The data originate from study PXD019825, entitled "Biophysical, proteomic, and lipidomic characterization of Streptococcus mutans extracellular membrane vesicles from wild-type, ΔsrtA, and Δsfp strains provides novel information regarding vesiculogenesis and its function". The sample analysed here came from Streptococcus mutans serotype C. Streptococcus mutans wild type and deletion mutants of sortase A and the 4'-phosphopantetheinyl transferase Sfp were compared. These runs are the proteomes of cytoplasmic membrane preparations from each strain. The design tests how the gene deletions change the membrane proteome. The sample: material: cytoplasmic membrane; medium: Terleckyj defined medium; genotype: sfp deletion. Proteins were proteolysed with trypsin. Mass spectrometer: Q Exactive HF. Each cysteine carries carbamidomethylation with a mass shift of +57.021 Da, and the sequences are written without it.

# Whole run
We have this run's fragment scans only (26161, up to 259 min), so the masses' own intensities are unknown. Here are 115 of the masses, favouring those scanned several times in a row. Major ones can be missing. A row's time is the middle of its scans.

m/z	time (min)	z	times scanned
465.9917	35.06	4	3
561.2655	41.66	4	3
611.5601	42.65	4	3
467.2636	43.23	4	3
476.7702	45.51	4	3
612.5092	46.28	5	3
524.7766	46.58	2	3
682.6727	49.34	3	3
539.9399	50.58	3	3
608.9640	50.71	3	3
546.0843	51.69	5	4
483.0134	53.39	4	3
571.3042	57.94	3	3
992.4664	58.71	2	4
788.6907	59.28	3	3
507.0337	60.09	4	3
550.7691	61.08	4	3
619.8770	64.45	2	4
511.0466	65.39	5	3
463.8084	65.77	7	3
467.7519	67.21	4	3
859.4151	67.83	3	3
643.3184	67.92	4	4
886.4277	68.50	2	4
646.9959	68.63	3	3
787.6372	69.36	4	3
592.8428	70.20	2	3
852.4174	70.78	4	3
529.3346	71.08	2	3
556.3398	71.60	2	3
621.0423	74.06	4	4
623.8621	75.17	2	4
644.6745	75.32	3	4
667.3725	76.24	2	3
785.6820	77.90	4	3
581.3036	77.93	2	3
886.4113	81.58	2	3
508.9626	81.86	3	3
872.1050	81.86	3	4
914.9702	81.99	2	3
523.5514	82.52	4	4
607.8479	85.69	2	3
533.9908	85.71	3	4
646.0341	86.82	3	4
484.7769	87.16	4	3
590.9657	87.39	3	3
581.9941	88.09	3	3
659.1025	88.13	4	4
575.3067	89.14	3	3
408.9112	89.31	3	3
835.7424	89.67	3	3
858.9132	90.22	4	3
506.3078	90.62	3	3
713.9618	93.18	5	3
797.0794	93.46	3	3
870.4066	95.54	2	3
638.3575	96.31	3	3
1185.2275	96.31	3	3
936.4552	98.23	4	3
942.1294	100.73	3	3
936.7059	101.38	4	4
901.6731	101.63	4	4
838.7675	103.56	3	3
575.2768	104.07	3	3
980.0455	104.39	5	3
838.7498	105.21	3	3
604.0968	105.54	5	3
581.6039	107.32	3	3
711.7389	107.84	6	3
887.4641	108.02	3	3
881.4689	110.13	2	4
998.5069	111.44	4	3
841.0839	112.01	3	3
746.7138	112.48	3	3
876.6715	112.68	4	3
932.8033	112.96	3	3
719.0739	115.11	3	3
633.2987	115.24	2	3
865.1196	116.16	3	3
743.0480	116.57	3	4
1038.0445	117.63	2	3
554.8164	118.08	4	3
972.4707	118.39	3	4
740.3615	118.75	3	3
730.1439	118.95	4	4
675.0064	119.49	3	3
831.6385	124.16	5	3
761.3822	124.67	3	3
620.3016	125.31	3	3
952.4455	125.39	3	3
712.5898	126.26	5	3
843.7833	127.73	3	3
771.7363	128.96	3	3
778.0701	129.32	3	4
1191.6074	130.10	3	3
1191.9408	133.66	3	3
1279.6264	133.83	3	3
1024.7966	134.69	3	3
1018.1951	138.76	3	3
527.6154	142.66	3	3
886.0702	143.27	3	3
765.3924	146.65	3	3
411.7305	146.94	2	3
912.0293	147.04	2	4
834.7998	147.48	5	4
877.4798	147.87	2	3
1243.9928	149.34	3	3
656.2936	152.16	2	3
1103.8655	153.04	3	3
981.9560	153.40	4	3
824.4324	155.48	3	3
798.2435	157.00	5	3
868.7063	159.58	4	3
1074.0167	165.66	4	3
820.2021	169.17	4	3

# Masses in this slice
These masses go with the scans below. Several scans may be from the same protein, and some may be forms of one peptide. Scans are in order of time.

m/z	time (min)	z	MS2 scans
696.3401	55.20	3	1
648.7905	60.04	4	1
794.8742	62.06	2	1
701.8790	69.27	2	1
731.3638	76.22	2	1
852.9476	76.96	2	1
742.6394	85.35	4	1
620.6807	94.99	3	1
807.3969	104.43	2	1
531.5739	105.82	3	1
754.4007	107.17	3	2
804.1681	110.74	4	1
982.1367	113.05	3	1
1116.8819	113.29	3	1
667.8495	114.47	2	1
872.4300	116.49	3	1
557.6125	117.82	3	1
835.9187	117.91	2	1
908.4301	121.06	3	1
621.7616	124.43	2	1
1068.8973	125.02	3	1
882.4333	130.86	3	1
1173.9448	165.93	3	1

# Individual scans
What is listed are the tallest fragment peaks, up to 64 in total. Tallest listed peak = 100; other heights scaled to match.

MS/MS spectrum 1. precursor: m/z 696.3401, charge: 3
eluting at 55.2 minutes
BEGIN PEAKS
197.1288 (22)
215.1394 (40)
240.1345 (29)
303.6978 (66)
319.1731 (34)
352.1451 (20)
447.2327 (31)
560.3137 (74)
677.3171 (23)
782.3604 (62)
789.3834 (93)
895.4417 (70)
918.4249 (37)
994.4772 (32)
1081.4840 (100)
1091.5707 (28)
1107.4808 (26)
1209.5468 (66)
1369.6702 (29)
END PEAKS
Best match: VGTSYLEKQYENDLQGSR, probability 0.90
Ion assignments: y9 1081.4840, y7 789.3834, y5 560.3137, y10 1209.5468, y8 918.4249, y3 319.1731, y17++ 994.4772, y4 447.2327, b3-H2O 240.1345

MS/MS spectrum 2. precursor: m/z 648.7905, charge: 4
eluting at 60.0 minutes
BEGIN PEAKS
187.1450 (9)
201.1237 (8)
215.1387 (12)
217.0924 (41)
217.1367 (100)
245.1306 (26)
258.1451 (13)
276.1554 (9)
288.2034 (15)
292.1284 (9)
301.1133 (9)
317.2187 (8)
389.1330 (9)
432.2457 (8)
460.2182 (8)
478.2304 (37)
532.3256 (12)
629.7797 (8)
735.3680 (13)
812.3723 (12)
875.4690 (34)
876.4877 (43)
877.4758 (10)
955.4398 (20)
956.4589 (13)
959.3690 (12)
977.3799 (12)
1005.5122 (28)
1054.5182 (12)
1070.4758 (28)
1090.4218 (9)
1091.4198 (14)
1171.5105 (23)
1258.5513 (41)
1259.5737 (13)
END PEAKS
Best match: LMGQDYHSGMTLSTDGYKEAMEK, probability 0.90
Ion assignments: a2 217.1367, y11 1258.5513, y4 478.2304, y9 1070.4758, b2 245.1306, y10 1171.5105, y8 955.4398, y2-H2O 258.1451, y6 735.3680, int TL 215.1387, int GQD 301.1133, y2 276.1554, int TL-CO 187.1450, y11++ 629.7797, int LS 201.1237, y4-H2O 460.2182

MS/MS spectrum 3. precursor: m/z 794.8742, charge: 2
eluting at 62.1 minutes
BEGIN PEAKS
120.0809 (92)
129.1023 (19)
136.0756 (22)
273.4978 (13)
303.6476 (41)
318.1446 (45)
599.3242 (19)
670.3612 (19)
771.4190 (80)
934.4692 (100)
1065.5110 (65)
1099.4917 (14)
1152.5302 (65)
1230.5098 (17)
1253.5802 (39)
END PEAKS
Best match: STFTSMYTAVTSHR, probability 0.99
Ion assignments: y8 934.4692, imm. F 120.0809, y10 1152.5302, y9 1065.5110, b3-H2O 318.1446, y11 1253.5802, imm. Y 136.0756, y5 599.3242, y6 670.3612

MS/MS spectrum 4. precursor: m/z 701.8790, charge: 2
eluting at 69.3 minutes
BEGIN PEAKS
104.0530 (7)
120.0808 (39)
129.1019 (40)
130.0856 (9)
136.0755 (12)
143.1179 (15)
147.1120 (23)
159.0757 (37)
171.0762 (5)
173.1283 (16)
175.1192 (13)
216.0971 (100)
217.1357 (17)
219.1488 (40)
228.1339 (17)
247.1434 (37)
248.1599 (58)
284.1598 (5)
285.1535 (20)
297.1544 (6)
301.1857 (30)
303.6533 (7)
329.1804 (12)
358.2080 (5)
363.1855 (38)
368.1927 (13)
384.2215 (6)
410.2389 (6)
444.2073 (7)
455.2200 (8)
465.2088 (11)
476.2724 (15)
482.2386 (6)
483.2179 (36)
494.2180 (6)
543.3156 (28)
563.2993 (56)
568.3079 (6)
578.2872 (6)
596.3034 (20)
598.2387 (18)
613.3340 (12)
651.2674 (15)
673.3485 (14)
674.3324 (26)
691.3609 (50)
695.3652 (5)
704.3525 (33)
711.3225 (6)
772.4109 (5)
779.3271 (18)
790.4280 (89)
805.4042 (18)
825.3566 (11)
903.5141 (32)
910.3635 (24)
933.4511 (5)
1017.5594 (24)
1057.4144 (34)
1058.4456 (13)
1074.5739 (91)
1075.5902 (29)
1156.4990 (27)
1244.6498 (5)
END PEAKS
Best match: TGGLGNLVQSIDTK, probability 0.99
Ion assignments: b3 216.0971, y10 1074.5739, y7 790.4280, y2 248.1599, y5 563.2993, y6 691.3609, y1-H2O 129.1019, y3 363.1855, b2 159.0757, b6-NH3 483.2179, y8 903.5141, a4 301.1857, y6-NH3 674.3324, y9 1017.5594, y1 147.1120, int LGN 285.1535, b7-NH3 596.3034, int NL 228.1339, y4 476.2724, y6-H2O 673.3485, b5-H2O 368.1927, b4 329.1804, b7 613.3340, y1-NH3 130.0856, int QSID 444.2073, int GNLV 384.2215, b6-H2O 482.2386, b8-NH3 695.3652, y7-H2O 772.4109
Apparently also in the isolation window: CHGSGVINMDTQTPLGMMR, 3+, precursor 702.32. Ions: y1 175.1192, y4 494.2180, b6 598.2387, y6 704.3525, b7 711.3225, y7 805.4042

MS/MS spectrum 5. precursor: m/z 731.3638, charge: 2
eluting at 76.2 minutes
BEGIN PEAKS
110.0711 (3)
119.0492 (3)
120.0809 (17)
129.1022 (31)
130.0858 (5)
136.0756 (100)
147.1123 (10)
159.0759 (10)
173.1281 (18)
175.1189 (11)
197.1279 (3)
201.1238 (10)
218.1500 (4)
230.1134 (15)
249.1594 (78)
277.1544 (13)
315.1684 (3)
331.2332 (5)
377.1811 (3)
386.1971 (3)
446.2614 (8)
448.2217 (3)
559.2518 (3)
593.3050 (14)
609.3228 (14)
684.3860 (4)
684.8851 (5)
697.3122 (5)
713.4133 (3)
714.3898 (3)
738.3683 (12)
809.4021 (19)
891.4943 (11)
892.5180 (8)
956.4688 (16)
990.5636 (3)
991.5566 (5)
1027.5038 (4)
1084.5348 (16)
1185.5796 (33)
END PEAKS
Best match: YITGAFAEYDLAK, probability 0.99
Ion assignments: imm. Y 136.0756, a2 249.1594, y11 1185.5796, y1-H2O 129.1022, y7 809.4021, imm. F 120.0809, y8 956.4688, y10 1084.5348, int TGA 230.1134, y5 609.3228, b2 277.1544, y6 738.3683, y1 147.1123, y2-NH3 201.1238, int TG 159.0759, y4 446.2614, y1-NH3 130.0858, y3 331.2332, y2 218.1500, y9 1027.5038, int TGAF 377.1811

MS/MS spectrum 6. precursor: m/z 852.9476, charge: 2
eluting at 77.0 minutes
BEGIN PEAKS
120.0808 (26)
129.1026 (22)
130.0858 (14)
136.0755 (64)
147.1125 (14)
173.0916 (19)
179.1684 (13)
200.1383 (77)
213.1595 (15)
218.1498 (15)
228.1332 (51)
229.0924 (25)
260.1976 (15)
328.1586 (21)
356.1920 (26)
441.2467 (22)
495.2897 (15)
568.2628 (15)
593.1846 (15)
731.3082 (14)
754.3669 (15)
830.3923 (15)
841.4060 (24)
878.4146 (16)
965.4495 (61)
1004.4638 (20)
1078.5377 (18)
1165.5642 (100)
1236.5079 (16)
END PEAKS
Best match: VLNNVSISSDDMGIIK, probability 0.99
Ion assignments: y11 1165.5642, y9 965.4495, b4 441.2467, y1-H2O 129.1026, int NNV 328.1586, y10 1078.5377, y8 878.4146, b2 213.1595, y2 260.1976, y1 147.1125, y1-NH3 130.0858

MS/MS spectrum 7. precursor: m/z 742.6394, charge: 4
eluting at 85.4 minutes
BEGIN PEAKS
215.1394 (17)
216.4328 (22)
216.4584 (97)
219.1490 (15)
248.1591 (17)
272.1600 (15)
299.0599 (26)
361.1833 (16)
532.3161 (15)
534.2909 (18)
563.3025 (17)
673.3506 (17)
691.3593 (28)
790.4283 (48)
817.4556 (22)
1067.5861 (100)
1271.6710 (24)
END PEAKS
Best match: IAPHLVEGIYDNN[+0.9840]KTGGLGNLVQSIDTK, probability 0.20 / IAPHLVEGIYDN[+0.9840]NKTGGLGNLVQSIDTK, probability 0.20 / IAPHLVEGIYDNNKTGGLGN[+0.9840]LVQSIDTK, probability 0.10 / none of these, probability 0.50
Ion assignments for the first candidate: y7 790.4283, y6 691.3593, b8 817.4556, y2 248.1591, y5 563.3025, y6-H2O 673.3506, b5 532.3161

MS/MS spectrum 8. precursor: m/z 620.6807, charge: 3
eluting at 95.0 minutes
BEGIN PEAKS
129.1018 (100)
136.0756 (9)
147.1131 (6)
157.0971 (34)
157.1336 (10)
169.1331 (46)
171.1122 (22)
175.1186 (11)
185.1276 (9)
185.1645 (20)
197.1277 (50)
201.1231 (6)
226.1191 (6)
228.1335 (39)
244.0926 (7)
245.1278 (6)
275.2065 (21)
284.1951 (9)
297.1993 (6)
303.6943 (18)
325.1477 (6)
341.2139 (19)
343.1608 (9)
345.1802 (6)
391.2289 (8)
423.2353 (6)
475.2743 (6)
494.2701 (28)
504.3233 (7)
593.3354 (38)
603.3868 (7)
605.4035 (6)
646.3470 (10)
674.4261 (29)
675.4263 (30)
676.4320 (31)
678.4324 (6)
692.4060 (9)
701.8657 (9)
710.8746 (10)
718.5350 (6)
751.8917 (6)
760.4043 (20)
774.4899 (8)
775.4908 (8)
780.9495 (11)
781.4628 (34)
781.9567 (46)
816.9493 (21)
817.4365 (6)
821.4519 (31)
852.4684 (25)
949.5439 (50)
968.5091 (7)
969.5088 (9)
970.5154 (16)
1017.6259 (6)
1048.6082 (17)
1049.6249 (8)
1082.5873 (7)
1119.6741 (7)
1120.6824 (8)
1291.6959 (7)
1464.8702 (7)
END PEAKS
Best match: GVALVENEVKEVVAFTR, probability 0.99
Ion assignments: a2 129.1018, y8 949.5439, b3 228.1335, y5 593.3354, b2 157.0971, y7 821.4519, y4 494.2701, y15++ 852.4684, int VA 171.1122, y14++ 816.9493, y13++ 760.4043, b4 341.2139, y9 1048.6082, y1 175.1186, int AL-CO 157.1336, y11++ 646.3470, y12++ 710.8746, int AL 185.1276, int VEN 343.1608, int VAL 284.1951, y6 692.4060, y12-H2O++ 701.8657, int EN 244.0926, y11 1291.6959, int VEN-H2O 325.1477, y13-NH3++ 751.8917, y8++ 475.2743, y3 423.2353

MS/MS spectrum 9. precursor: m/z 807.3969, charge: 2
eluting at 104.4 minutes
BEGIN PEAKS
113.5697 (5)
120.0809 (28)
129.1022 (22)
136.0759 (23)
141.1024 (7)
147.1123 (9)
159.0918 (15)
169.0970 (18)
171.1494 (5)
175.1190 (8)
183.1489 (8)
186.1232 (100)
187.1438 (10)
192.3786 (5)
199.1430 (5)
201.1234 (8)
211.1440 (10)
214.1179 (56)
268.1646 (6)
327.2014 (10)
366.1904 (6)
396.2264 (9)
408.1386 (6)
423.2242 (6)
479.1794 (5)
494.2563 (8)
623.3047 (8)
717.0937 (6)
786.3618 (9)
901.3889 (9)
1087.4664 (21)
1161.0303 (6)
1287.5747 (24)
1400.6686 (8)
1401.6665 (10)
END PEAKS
Best match: NVISLWDYEAFEK, probability 0.99
Ion assignments: a2 186.1232, b2 214.1179, imm. F 120.0809, y10 1287.5747, imm. Y 136.0759, y1-H2O 129.1022, y8 1087.4664, imm. W 159.0918, b3 327.2014, y11 M+1 1401.6665, y1 147.1123, b4-H2O 396.2264, y7 901.3889, y6 786.3618, int IS 201.1234, y11 1400.6686, y4 494.2563, y5 623.3047, y3 423.2242, int DYE 408.1386

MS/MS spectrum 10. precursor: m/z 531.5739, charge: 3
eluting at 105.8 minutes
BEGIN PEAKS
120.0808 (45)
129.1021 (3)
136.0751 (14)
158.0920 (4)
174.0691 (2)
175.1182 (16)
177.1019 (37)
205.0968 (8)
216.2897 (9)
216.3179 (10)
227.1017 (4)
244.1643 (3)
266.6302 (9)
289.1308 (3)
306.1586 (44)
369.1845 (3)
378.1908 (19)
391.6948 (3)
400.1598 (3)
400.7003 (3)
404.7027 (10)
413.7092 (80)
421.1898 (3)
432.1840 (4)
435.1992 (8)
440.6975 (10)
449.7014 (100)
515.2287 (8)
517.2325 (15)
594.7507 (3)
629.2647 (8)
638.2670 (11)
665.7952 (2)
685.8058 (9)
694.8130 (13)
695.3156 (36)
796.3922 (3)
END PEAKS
Best match: unidentified

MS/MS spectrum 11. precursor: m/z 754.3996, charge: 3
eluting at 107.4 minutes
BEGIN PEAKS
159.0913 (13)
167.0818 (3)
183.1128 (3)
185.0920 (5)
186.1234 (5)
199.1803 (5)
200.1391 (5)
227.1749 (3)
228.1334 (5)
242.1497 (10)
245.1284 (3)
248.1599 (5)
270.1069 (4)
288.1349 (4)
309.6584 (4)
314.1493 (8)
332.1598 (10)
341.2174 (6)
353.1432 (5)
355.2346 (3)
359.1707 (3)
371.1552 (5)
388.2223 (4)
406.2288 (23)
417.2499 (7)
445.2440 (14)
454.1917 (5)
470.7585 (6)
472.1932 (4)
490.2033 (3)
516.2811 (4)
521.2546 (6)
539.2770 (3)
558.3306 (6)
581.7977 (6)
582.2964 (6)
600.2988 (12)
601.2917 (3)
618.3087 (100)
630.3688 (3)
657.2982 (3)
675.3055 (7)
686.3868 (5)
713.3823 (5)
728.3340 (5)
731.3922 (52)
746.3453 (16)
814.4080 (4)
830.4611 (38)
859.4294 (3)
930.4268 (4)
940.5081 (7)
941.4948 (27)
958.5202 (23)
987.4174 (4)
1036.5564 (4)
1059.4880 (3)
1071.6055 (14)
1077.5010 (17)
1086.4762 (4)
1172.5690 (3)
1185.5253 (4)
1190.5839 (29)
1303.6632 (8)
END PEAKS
Best match: GKNSTWAPSFLIQVLPDGTTK isolated at M+1, probability 0.90
Ion assignments: y6 618.3087, y7 731.3922, y8 830.4611, y9-NH3 941.4948, y9 958.5202, y4 406.2288, int PSFL 445.2440, y10 1071.6055, imm. W 159.0913, y6-H2O 600.2988, int PSF 332.1598, int IQ 242.1497, int PSF-H2O 314.1493, y9-H2O 940.5081, int IQV 341.2174, y5 521.2546, y9-H2O++ 470.7585, int PSFLI 558.3306, int PS 185.0920, y7-H2O 713.3823, b7-NH3 728.3340, int PDGT 371.1552, int LI-CO 199.1803, int QV 228.1334, int QV-CO 200.1391, b2 186.1234, y2 248.1599, int PSFLIQ 686.3868, y6++ 309.6584, y4-H2O 388.2223, int PDG 270.1069, int TW 288.1349, b11-NH3 1172.5690, int TWA 359.1707, int PS-H2O 167.0818, b10-NH3 1059.4880, b6-NH3 657.2982, int LI 227.1749, int LIQ 355.2346

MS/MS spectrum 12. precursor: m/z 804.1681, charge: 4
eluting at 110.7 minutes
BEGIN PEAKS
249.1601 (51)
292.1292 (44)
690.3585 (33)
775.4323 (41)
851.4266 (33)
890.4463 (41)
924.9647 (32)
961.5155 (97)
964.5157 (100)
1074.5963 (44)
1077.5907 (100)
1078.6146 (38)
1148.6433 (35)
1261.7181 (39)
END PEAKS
Best match: SAIKEVFWIYQDQTNELAILNDKYGVR, probability 0.90
Ion assignments: y9 1077.5907, y8 964.5157, b8 961.5155, b9 1074.5963, int YQ 292.1292, b7 775.4323, y11 1261.7181, y10 1148.6433, y7 851.4266, y16++ 924.9647

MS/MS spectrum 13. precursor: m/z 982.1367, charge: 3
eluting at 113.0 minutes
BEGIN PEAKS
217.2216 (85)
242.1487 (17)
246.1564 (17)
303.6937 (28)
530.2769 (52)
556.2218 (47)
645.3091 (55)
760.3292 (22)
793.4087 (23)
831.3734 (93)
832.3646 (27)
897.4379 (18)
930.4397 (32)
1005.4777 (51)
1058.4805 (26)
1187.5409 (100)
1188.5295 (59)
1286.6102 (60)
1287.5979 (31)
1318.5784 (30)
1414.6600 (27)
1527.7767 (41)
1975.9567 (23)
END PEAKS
Best match: FGLDTQTPDDIDVIQVEQVADDFHAR, probability 0.90
Ion assignments: y10 1187.5409, y7 831.3734, y11 1286.6102, y5 645.3091, y4 530.2769, int PDDID 556.2218, y8 930.4397, b12 1318.5784, y12 1414.6600, y6 760.3292, y2 246.1564, int IQ 242.1487

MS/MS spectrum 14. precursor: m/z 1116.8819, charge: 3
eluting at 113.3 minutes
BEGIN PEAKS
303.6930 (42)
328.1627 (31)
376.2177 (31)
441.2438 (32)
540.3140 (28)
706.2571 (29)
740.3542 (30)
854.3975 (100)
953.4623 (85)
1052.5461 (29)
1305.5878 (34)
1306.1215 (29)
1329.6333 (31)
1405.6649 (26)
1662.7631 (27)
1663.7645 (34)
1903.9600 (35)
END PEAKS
Best match: VLNNVSISSDDMGIIKEGFYNVVNGGSYATGK, probability 0.90
Ion assignments: y9 854.3975, y10 953.4623, y18 1903.9600, y16 M+1 1663.7645, b4 441.2438, y4 376.2177, int NNV 328.1627, y13 1329.6333, y8 740.3542, y11 1052.5461, b5 540.3140, y16 1662.7631, b27++ 1405.6649

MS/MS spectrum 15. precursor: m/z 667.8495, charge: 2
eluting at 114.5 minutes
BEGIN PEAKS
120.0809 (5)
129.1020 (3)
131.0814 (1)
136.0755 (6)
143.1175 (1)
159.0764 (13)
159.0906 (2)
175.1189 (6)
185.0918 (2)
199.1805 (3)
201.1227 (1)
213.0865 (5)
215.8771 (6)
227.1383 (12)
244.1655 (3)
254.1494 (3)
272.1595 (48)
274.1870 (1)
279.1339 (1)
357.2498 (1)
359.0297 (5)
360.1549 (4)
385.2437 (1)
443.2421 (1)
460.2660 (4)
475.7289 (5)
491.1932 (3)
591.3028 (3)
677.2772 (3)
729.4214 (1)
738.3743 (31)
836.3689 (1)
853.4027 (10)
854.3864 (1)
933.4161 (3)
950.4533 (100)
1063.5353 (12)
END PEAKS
Best match: TGLLPDFMWVR, probability 0.99
Ion assignments: y7 950.4533, b3 272.1595, y5 738.3743, b2 159.0764, y8 1063.5353, y6 853.4027, y1 175.1189, int PD 213.0865, y7++ 475.7289, imm. F 120.0809, int PDF 360.1549, y3 460.2660, y4 591.3028, int PDFMW 677.2772, b3-H2O 254.1494, a3 244.1655, int PDFM 491.1932, y7-NH3 933.4161, imm. W 159.0906, int PD-CO 185.0918, y3-NH3 443.2421, a4 357.2498, y2 274.1870, a2 131.0814, y6-NH3 836.3689, b4 385.2437

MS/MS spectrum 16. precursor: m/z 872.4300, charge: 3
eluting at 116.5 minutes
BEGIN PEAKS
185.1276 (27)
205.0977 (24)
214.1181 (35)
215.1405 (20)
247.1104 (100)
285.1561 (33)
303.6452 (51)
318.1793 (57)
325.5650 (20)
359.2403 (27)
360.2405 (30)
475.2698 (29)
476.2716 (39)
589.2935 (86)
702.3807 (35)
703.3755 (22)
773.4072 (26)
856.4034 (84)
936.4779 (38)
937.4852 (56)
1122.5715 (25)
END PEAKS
Best match: GFIATDAFENTNVEGLYALGDVNGK, probability 0.90
Ion assignments: y6 589.2935, b3 318.1793, y9 936.4779, y7 702.3807, y8 773.4072, b2 205.0977

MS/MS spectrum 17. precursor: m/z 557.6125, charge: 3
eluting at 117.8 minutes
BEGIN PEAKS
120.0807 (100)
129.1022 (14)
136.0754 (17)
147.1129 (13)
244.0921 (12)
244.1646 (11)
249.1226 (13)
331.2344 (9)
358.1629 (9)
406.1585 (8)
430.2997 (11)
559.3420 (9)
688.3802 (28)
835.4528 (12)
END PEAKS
Best match: SDQTFVSAFEEVLAK, probability 0.90
Ion assignments: imm. F 120.0807, y6 688.3802, y1-H2O 129.1022, y1 147.1129, int TF 249.1226, int DQ 244.0921, y7 835.4528, y4 430.2997, y3 331.2344, y5 559.3420, int FEE 406.1585

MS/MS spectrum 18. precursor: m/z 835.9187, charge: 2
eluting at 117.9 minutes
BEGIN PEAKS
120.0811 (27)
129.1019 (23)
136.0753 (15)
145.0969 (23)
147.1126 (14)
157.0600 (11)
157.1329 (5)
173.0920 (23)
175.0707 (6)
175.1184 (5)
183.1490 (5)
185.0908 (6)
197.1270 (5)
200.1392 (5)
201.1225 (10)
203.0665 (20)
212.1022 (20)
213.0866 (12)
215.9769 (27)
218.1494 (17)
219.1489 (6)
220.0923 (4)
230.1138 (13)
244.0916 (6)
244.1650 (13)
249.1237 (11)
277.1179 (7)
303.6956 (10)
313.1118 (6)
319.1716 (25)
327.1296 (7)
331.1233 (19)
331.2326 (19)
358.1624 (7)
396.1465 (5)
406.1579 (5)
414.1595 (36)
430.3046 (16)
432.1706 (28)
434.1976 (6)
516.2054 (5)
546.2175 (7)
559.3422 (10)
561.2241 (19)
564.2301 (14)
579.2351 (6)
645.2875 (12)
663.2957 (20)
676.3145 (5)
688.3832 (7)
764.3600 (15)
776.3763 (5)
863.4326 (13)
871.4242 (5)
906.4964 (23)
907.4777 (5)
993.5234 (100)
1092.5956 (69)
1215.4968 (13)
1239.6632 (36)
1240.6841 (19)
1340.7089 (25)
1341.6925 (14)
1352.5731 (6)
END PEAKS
Same neutral mass as scan 17, in a different charge state and at about the same time. Shared peaks include that scan's y1, y3, y4, y5 and y6.
Best match: SDQTFVSAFEEVLAK, probability 0.99
Ion assignments: y9 993.5234, y10 1092.5956, b4-H2O 414.1595, y11 1239.6632, b4 432.1706, imm. F 120.0811, y12 1340.7089, y8 906.4964, y1-H2O 129.1019, int QT-H2O 212.1022, b2 203.0665, b3 331.1233, b5-H2O 561.2241, y3 331.2326, y2 218.1494, y4 430.3046, y1 147.1126, int QT 230.1138, int TF 249.1237, y5 559.3422, y2-NH3 201.1225, int EEV 358.1624, int FE 277.1179, y6 688.3832, a2 175.0707, b3-H2O 313.1118, int DQ 244.0916, b5 579.2351, y2-H2O 200.1392, int FEE 406.1579

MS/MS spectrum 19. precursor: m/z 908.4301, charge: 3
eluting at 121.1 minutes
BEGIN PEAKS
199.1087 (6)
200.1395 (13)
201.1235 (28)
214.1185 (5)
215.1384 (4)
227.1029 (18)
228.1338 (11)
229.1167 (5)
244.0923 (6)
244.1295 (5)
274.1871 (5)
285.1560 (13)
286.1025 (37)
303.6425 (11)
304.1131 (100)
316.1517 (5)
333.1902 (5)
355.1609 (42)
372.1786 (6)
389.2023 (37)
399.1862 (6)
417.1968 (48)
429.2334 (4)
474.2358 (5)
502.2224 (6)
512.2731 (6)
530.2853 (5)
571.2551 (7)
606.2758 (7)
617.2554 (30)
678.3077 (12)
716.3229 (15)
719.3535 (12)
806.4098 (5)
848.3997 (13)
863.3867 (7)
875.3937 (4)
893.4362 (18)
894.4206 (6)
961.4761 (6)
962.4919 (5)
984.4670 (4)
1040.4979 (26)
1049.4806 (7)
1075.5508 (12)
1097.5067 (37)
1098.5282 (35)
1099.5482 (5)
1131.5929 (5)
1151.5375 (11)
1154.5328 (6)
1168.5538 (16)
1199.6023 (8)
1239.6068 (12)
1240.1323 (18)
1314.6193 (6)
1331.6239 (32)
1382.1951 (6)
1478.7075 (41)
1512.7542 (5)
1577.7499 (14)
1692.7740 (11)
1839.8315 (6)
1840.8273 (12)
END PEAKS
Best match: TSDILPEQFDVFYQFSKDETWK, probability 0.99
Ion assignments: b3 304.1131, b4 417.1968, int PEQ 355.1609, y11 1478.7075, b3-H2O 286.1025, y17++ 1097.5067, a4 389.2023, y10 1331.6239, int PEQFD 617.2554, int DI-CO 201.1235, y8 1040.4979, y7 893.4362, int PE 227.1029, y9 1168.5538, int PEQFDV 716.3229, y12 1577.7499, y14 M+1 1840.8273, y5 678.3077, y9-NH3 1151.5375, y13 1692.7740, y14 1839.8315, b4-H2O 399.1862, y10-NH3 1314.6193, b5-H2O 512.2731, int PE-CO 199.1087, b5 530.2853, int SDI 316.1517, int DI 229.1167, int KD 244.1295, y2 333.1902, y6 806.4098, int SDIL 429.2334, y15++ 984.4670

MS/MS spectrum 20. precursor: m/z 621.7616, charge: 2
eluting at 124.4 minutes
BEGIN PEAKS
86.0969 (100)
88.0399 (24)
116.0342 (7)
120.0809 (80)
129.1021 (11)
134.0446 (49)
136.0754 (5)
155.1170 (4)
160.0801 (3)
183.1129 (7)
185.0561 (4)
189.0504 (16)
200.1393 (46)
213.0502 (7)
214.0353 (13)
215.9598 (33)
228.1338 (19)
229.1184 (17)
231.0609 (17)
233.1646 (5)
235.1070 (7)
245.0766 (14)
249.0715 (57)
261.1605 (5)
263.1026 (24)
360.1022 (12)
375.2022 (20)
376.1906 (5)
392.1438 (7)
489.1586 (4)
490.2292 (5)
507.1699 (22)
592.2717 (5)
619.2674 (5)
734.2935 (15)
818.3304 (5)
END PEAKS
Best match: NLFDEDFLDD, probability 0.99
Ion assignments: imm. L/I 86.0969, imm. F 120.0809, y2 249.0715, y1 134.0446, a2 200.1393, int FD 263.1026, imm. D 88.0399, int FDED 507.1699, b3 375.2022, b2 228.1338, y2-H2O 231.0609, int LD 229.1184, b6 734.2935, int DE 245.0766, int DED 360.1022, y1-H2O 116.0342, int FD-CO 235.1070, int FDE 392.1438, b4 490.2292, int LF-CO 233.1646, b5 619.2674, int LF 261.1605

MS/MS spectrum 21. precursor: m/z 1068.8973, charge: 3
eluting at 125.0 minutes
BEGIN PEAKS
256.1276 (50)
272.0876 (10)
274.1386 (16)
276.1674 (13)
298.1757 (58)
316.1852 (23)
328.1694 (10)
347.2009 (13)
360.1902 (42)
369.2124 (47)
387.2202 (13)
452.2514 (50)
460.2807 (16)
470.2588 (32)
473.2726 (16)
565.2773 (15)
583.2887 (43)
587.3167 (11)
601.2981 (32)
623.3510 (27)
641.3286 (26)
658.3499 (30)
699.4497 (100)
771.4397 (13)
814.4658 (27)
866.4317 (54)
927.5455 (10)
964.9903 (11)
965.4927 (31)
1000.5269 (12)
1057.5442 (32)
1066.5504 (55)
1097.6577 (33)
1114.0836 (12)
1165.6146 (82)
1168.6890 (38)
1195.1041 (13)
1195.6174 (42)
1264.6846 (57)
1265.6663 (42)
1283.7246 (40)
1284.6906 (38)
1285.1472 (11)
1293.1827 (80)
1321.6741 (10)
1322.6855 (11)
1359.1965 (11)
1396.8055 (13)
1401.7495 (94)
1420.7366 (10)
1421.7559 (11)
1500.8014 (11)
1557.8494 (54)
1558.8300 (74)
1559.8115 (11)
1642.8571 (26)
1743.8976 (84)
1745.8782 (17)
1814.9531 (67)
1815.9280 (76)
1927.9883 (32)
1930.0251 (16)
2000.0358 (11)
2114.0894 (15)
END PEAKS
Best match: no reliable match
Part of the spectrum fits: TLTATMPVYLNALAGEGVHVVTVNEYLATR, 3+, precursor 1068.56. Ions: y2 276.1674, b3 316.1852, y3 347.2009, y5 623.3510, y7 866.4317, y9 1066.5504, y10 1165.6146, y11 1264.6846, y12 1401.7495, y16 1743.8976

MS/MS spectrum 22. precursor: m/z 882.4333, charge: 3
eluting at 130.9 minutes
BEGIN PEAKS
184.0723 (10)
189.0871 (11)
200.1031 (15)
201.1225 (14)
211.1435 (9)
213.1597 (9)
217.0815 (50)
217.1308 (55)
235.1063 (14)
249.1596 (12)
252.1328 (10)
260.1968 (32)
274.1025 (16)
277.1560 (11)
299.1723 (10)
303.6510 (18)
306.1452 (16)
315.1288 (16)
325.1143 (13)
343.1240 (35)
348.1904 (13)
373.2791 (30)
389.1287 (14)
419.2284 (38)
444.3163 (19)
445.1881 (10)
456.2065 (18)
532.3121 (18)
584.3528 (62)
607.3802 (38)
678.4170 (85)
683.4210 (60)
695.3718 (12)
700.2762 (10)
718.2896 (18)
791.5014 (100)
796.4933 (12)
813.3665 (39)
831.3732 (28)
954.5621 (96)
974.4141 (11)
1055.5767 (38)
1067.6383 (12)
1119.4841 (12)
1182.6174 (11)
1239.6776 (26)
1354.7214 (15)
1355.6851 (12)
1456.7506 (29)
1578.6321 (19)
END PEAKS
Best match: TDGSIEDLSNSATDGDLYIAYALIK, probability 0.99
Ion assignments: y7 791.5014, y8 954.5621, y6 678.4170, b2 217.0815, b8-H2O 813.3665, int IAYA 419.2284, y5 607.3802, b4-H2O 343.1240, y2 260.1968, y3 373.2791, b8 831.3732, y4 444.3163, b16 1578.6321, b7 718.2896, b5-H2O 456.2065, int AYA 306.1452, b3 274.1025, y12 1354.7214, int TDGD 389.1287, int SI 201.1225, int AY 235.1063, int YIA 348.1904, y9 1067.6383, int LY-CO 249.1596, b11 1119.4841, int LY 277.1560, a2 189.0871, b7-H2O 700.2762, int SIED 445.1881

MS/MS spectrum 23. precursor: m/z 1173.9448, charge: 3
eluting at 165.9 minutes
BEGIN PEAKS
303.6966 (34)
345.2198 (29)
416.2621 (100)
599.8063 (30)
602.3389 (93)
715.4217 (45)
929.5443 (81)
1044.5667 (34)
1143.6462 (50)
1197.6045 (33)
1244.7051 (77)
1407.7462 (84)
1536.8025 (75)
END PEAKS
Best match: EVIKNTDNSLTLILENGEEYTVDTLIWAIGR, probability 0.90
Ion assignments: y4 416.2621, y5 602.3389, y12 1407.7462, y8 929.5443, y11 1244.7051, y13 1536.8025, y10 1143.6462, y6 715.4217, y9 1044.5667, b11-H2O 1197.6045, b11-NH3++ 599.8063, y3 345.2198

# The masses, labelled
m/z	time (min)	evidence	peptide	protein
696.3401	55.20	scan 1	VGTSYLEKQYENDLQGSR	pbp2b
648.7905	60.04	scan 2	LMGQDYHSGMTLSTDGYKEAMEK	pbp2b
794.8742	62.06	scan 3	STFTSMYTAVTSHR	gorA
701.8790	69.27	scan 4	TGGLGNLVQSIDTK	pbp2b
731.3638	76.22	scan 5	YITGAFAEYDLAK	thyA
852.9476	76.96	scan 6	VLNNVSISSDDMGIIK	pbp2b
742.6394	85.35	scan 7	IAPHLVEGIYDNN[+0.9840]KTGGLGNLVQSIDTK (only a guess)	pbp2b, if the peptide is right
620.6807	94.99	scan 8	GVALVENEVKEVVAFTR	pbp2b
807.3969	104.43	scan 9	NVISLWDYEAFEK	thyA
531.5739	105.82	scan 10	unknown	-
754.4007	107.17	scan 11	GKNSTWAPSFLIQVLPDGTTK isolated at M+1	ftf
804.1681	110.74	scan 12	SAIKEVFWIYQDQTNELAILNDKYGVR	thyA
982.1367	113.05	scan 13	FGLDTQTPDDIDVIQVEQVADDFHAR	truA
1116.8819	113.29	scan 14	VLNNVSISSDDMGIIKEGFYNVVNGGSYATGK	pbp2b
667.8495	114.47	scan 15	TGLLPDFMWVR	Glucanase (Q8CVC4)
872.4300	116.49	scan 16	GFIATDAFENTNVEGLYALGDVNGK	gorA
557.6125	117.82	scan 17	SDQTFVSAFEEVLAK	adenosylhomocysteine nucleosidase (A0AAX1K3F0)
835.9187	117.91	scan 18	SDQTFVSAFEEVLAK	adenosylhomocysteine nucleosidase (A0AAX1K3F0)
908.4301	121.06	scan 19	TSDILPEQFDVFYQFSKDETWK	Glucanase (Q8CVC4)
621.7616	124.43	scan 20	NLFDEDFLDD	Asp23/Gls24 family envelope stress response protein (A0AAX1K5B7)
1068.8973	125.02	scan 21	unknown	-
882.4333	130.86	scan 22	TDGSIEDLSNSATDGDLYIAYALIK	Glucanase (Q8CVC4)
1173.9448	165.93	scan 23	EVIKNTDNSLTLILENGEEYTVDTLIWAIGR	gorA

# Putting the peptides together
- Scans 1, 2, 4, 6, 8 and 14: 6 peptides of Penicillin-binding protein 2b (pbp2b, Q8DVA0). These scans cover residues 78-94, 273-290, 463-485 and 564-609 of its 692 residues. Scan 7 may belong here too.
- Scans 3, 16 and 23: 3 peptides of Glutathione reductase (gorA, A0AAX1K4L9). These scans cover residues 233-263, 283-307 and 373-386 of its 450 residues.
- Scans 5, 9 and 12: 3 peptides of Thymidylate synthase (thyA, Q8DUI4). These scans cover residues 39-51, 66-92 and 135-147 of its 279 residues.
- Scans 15, 19 and 22: 3 peptides of Glucanase (SMU_1432c, Q8CVC4). These scans cover residues 44-68, 121-142 and 161-171 of its 295 residues.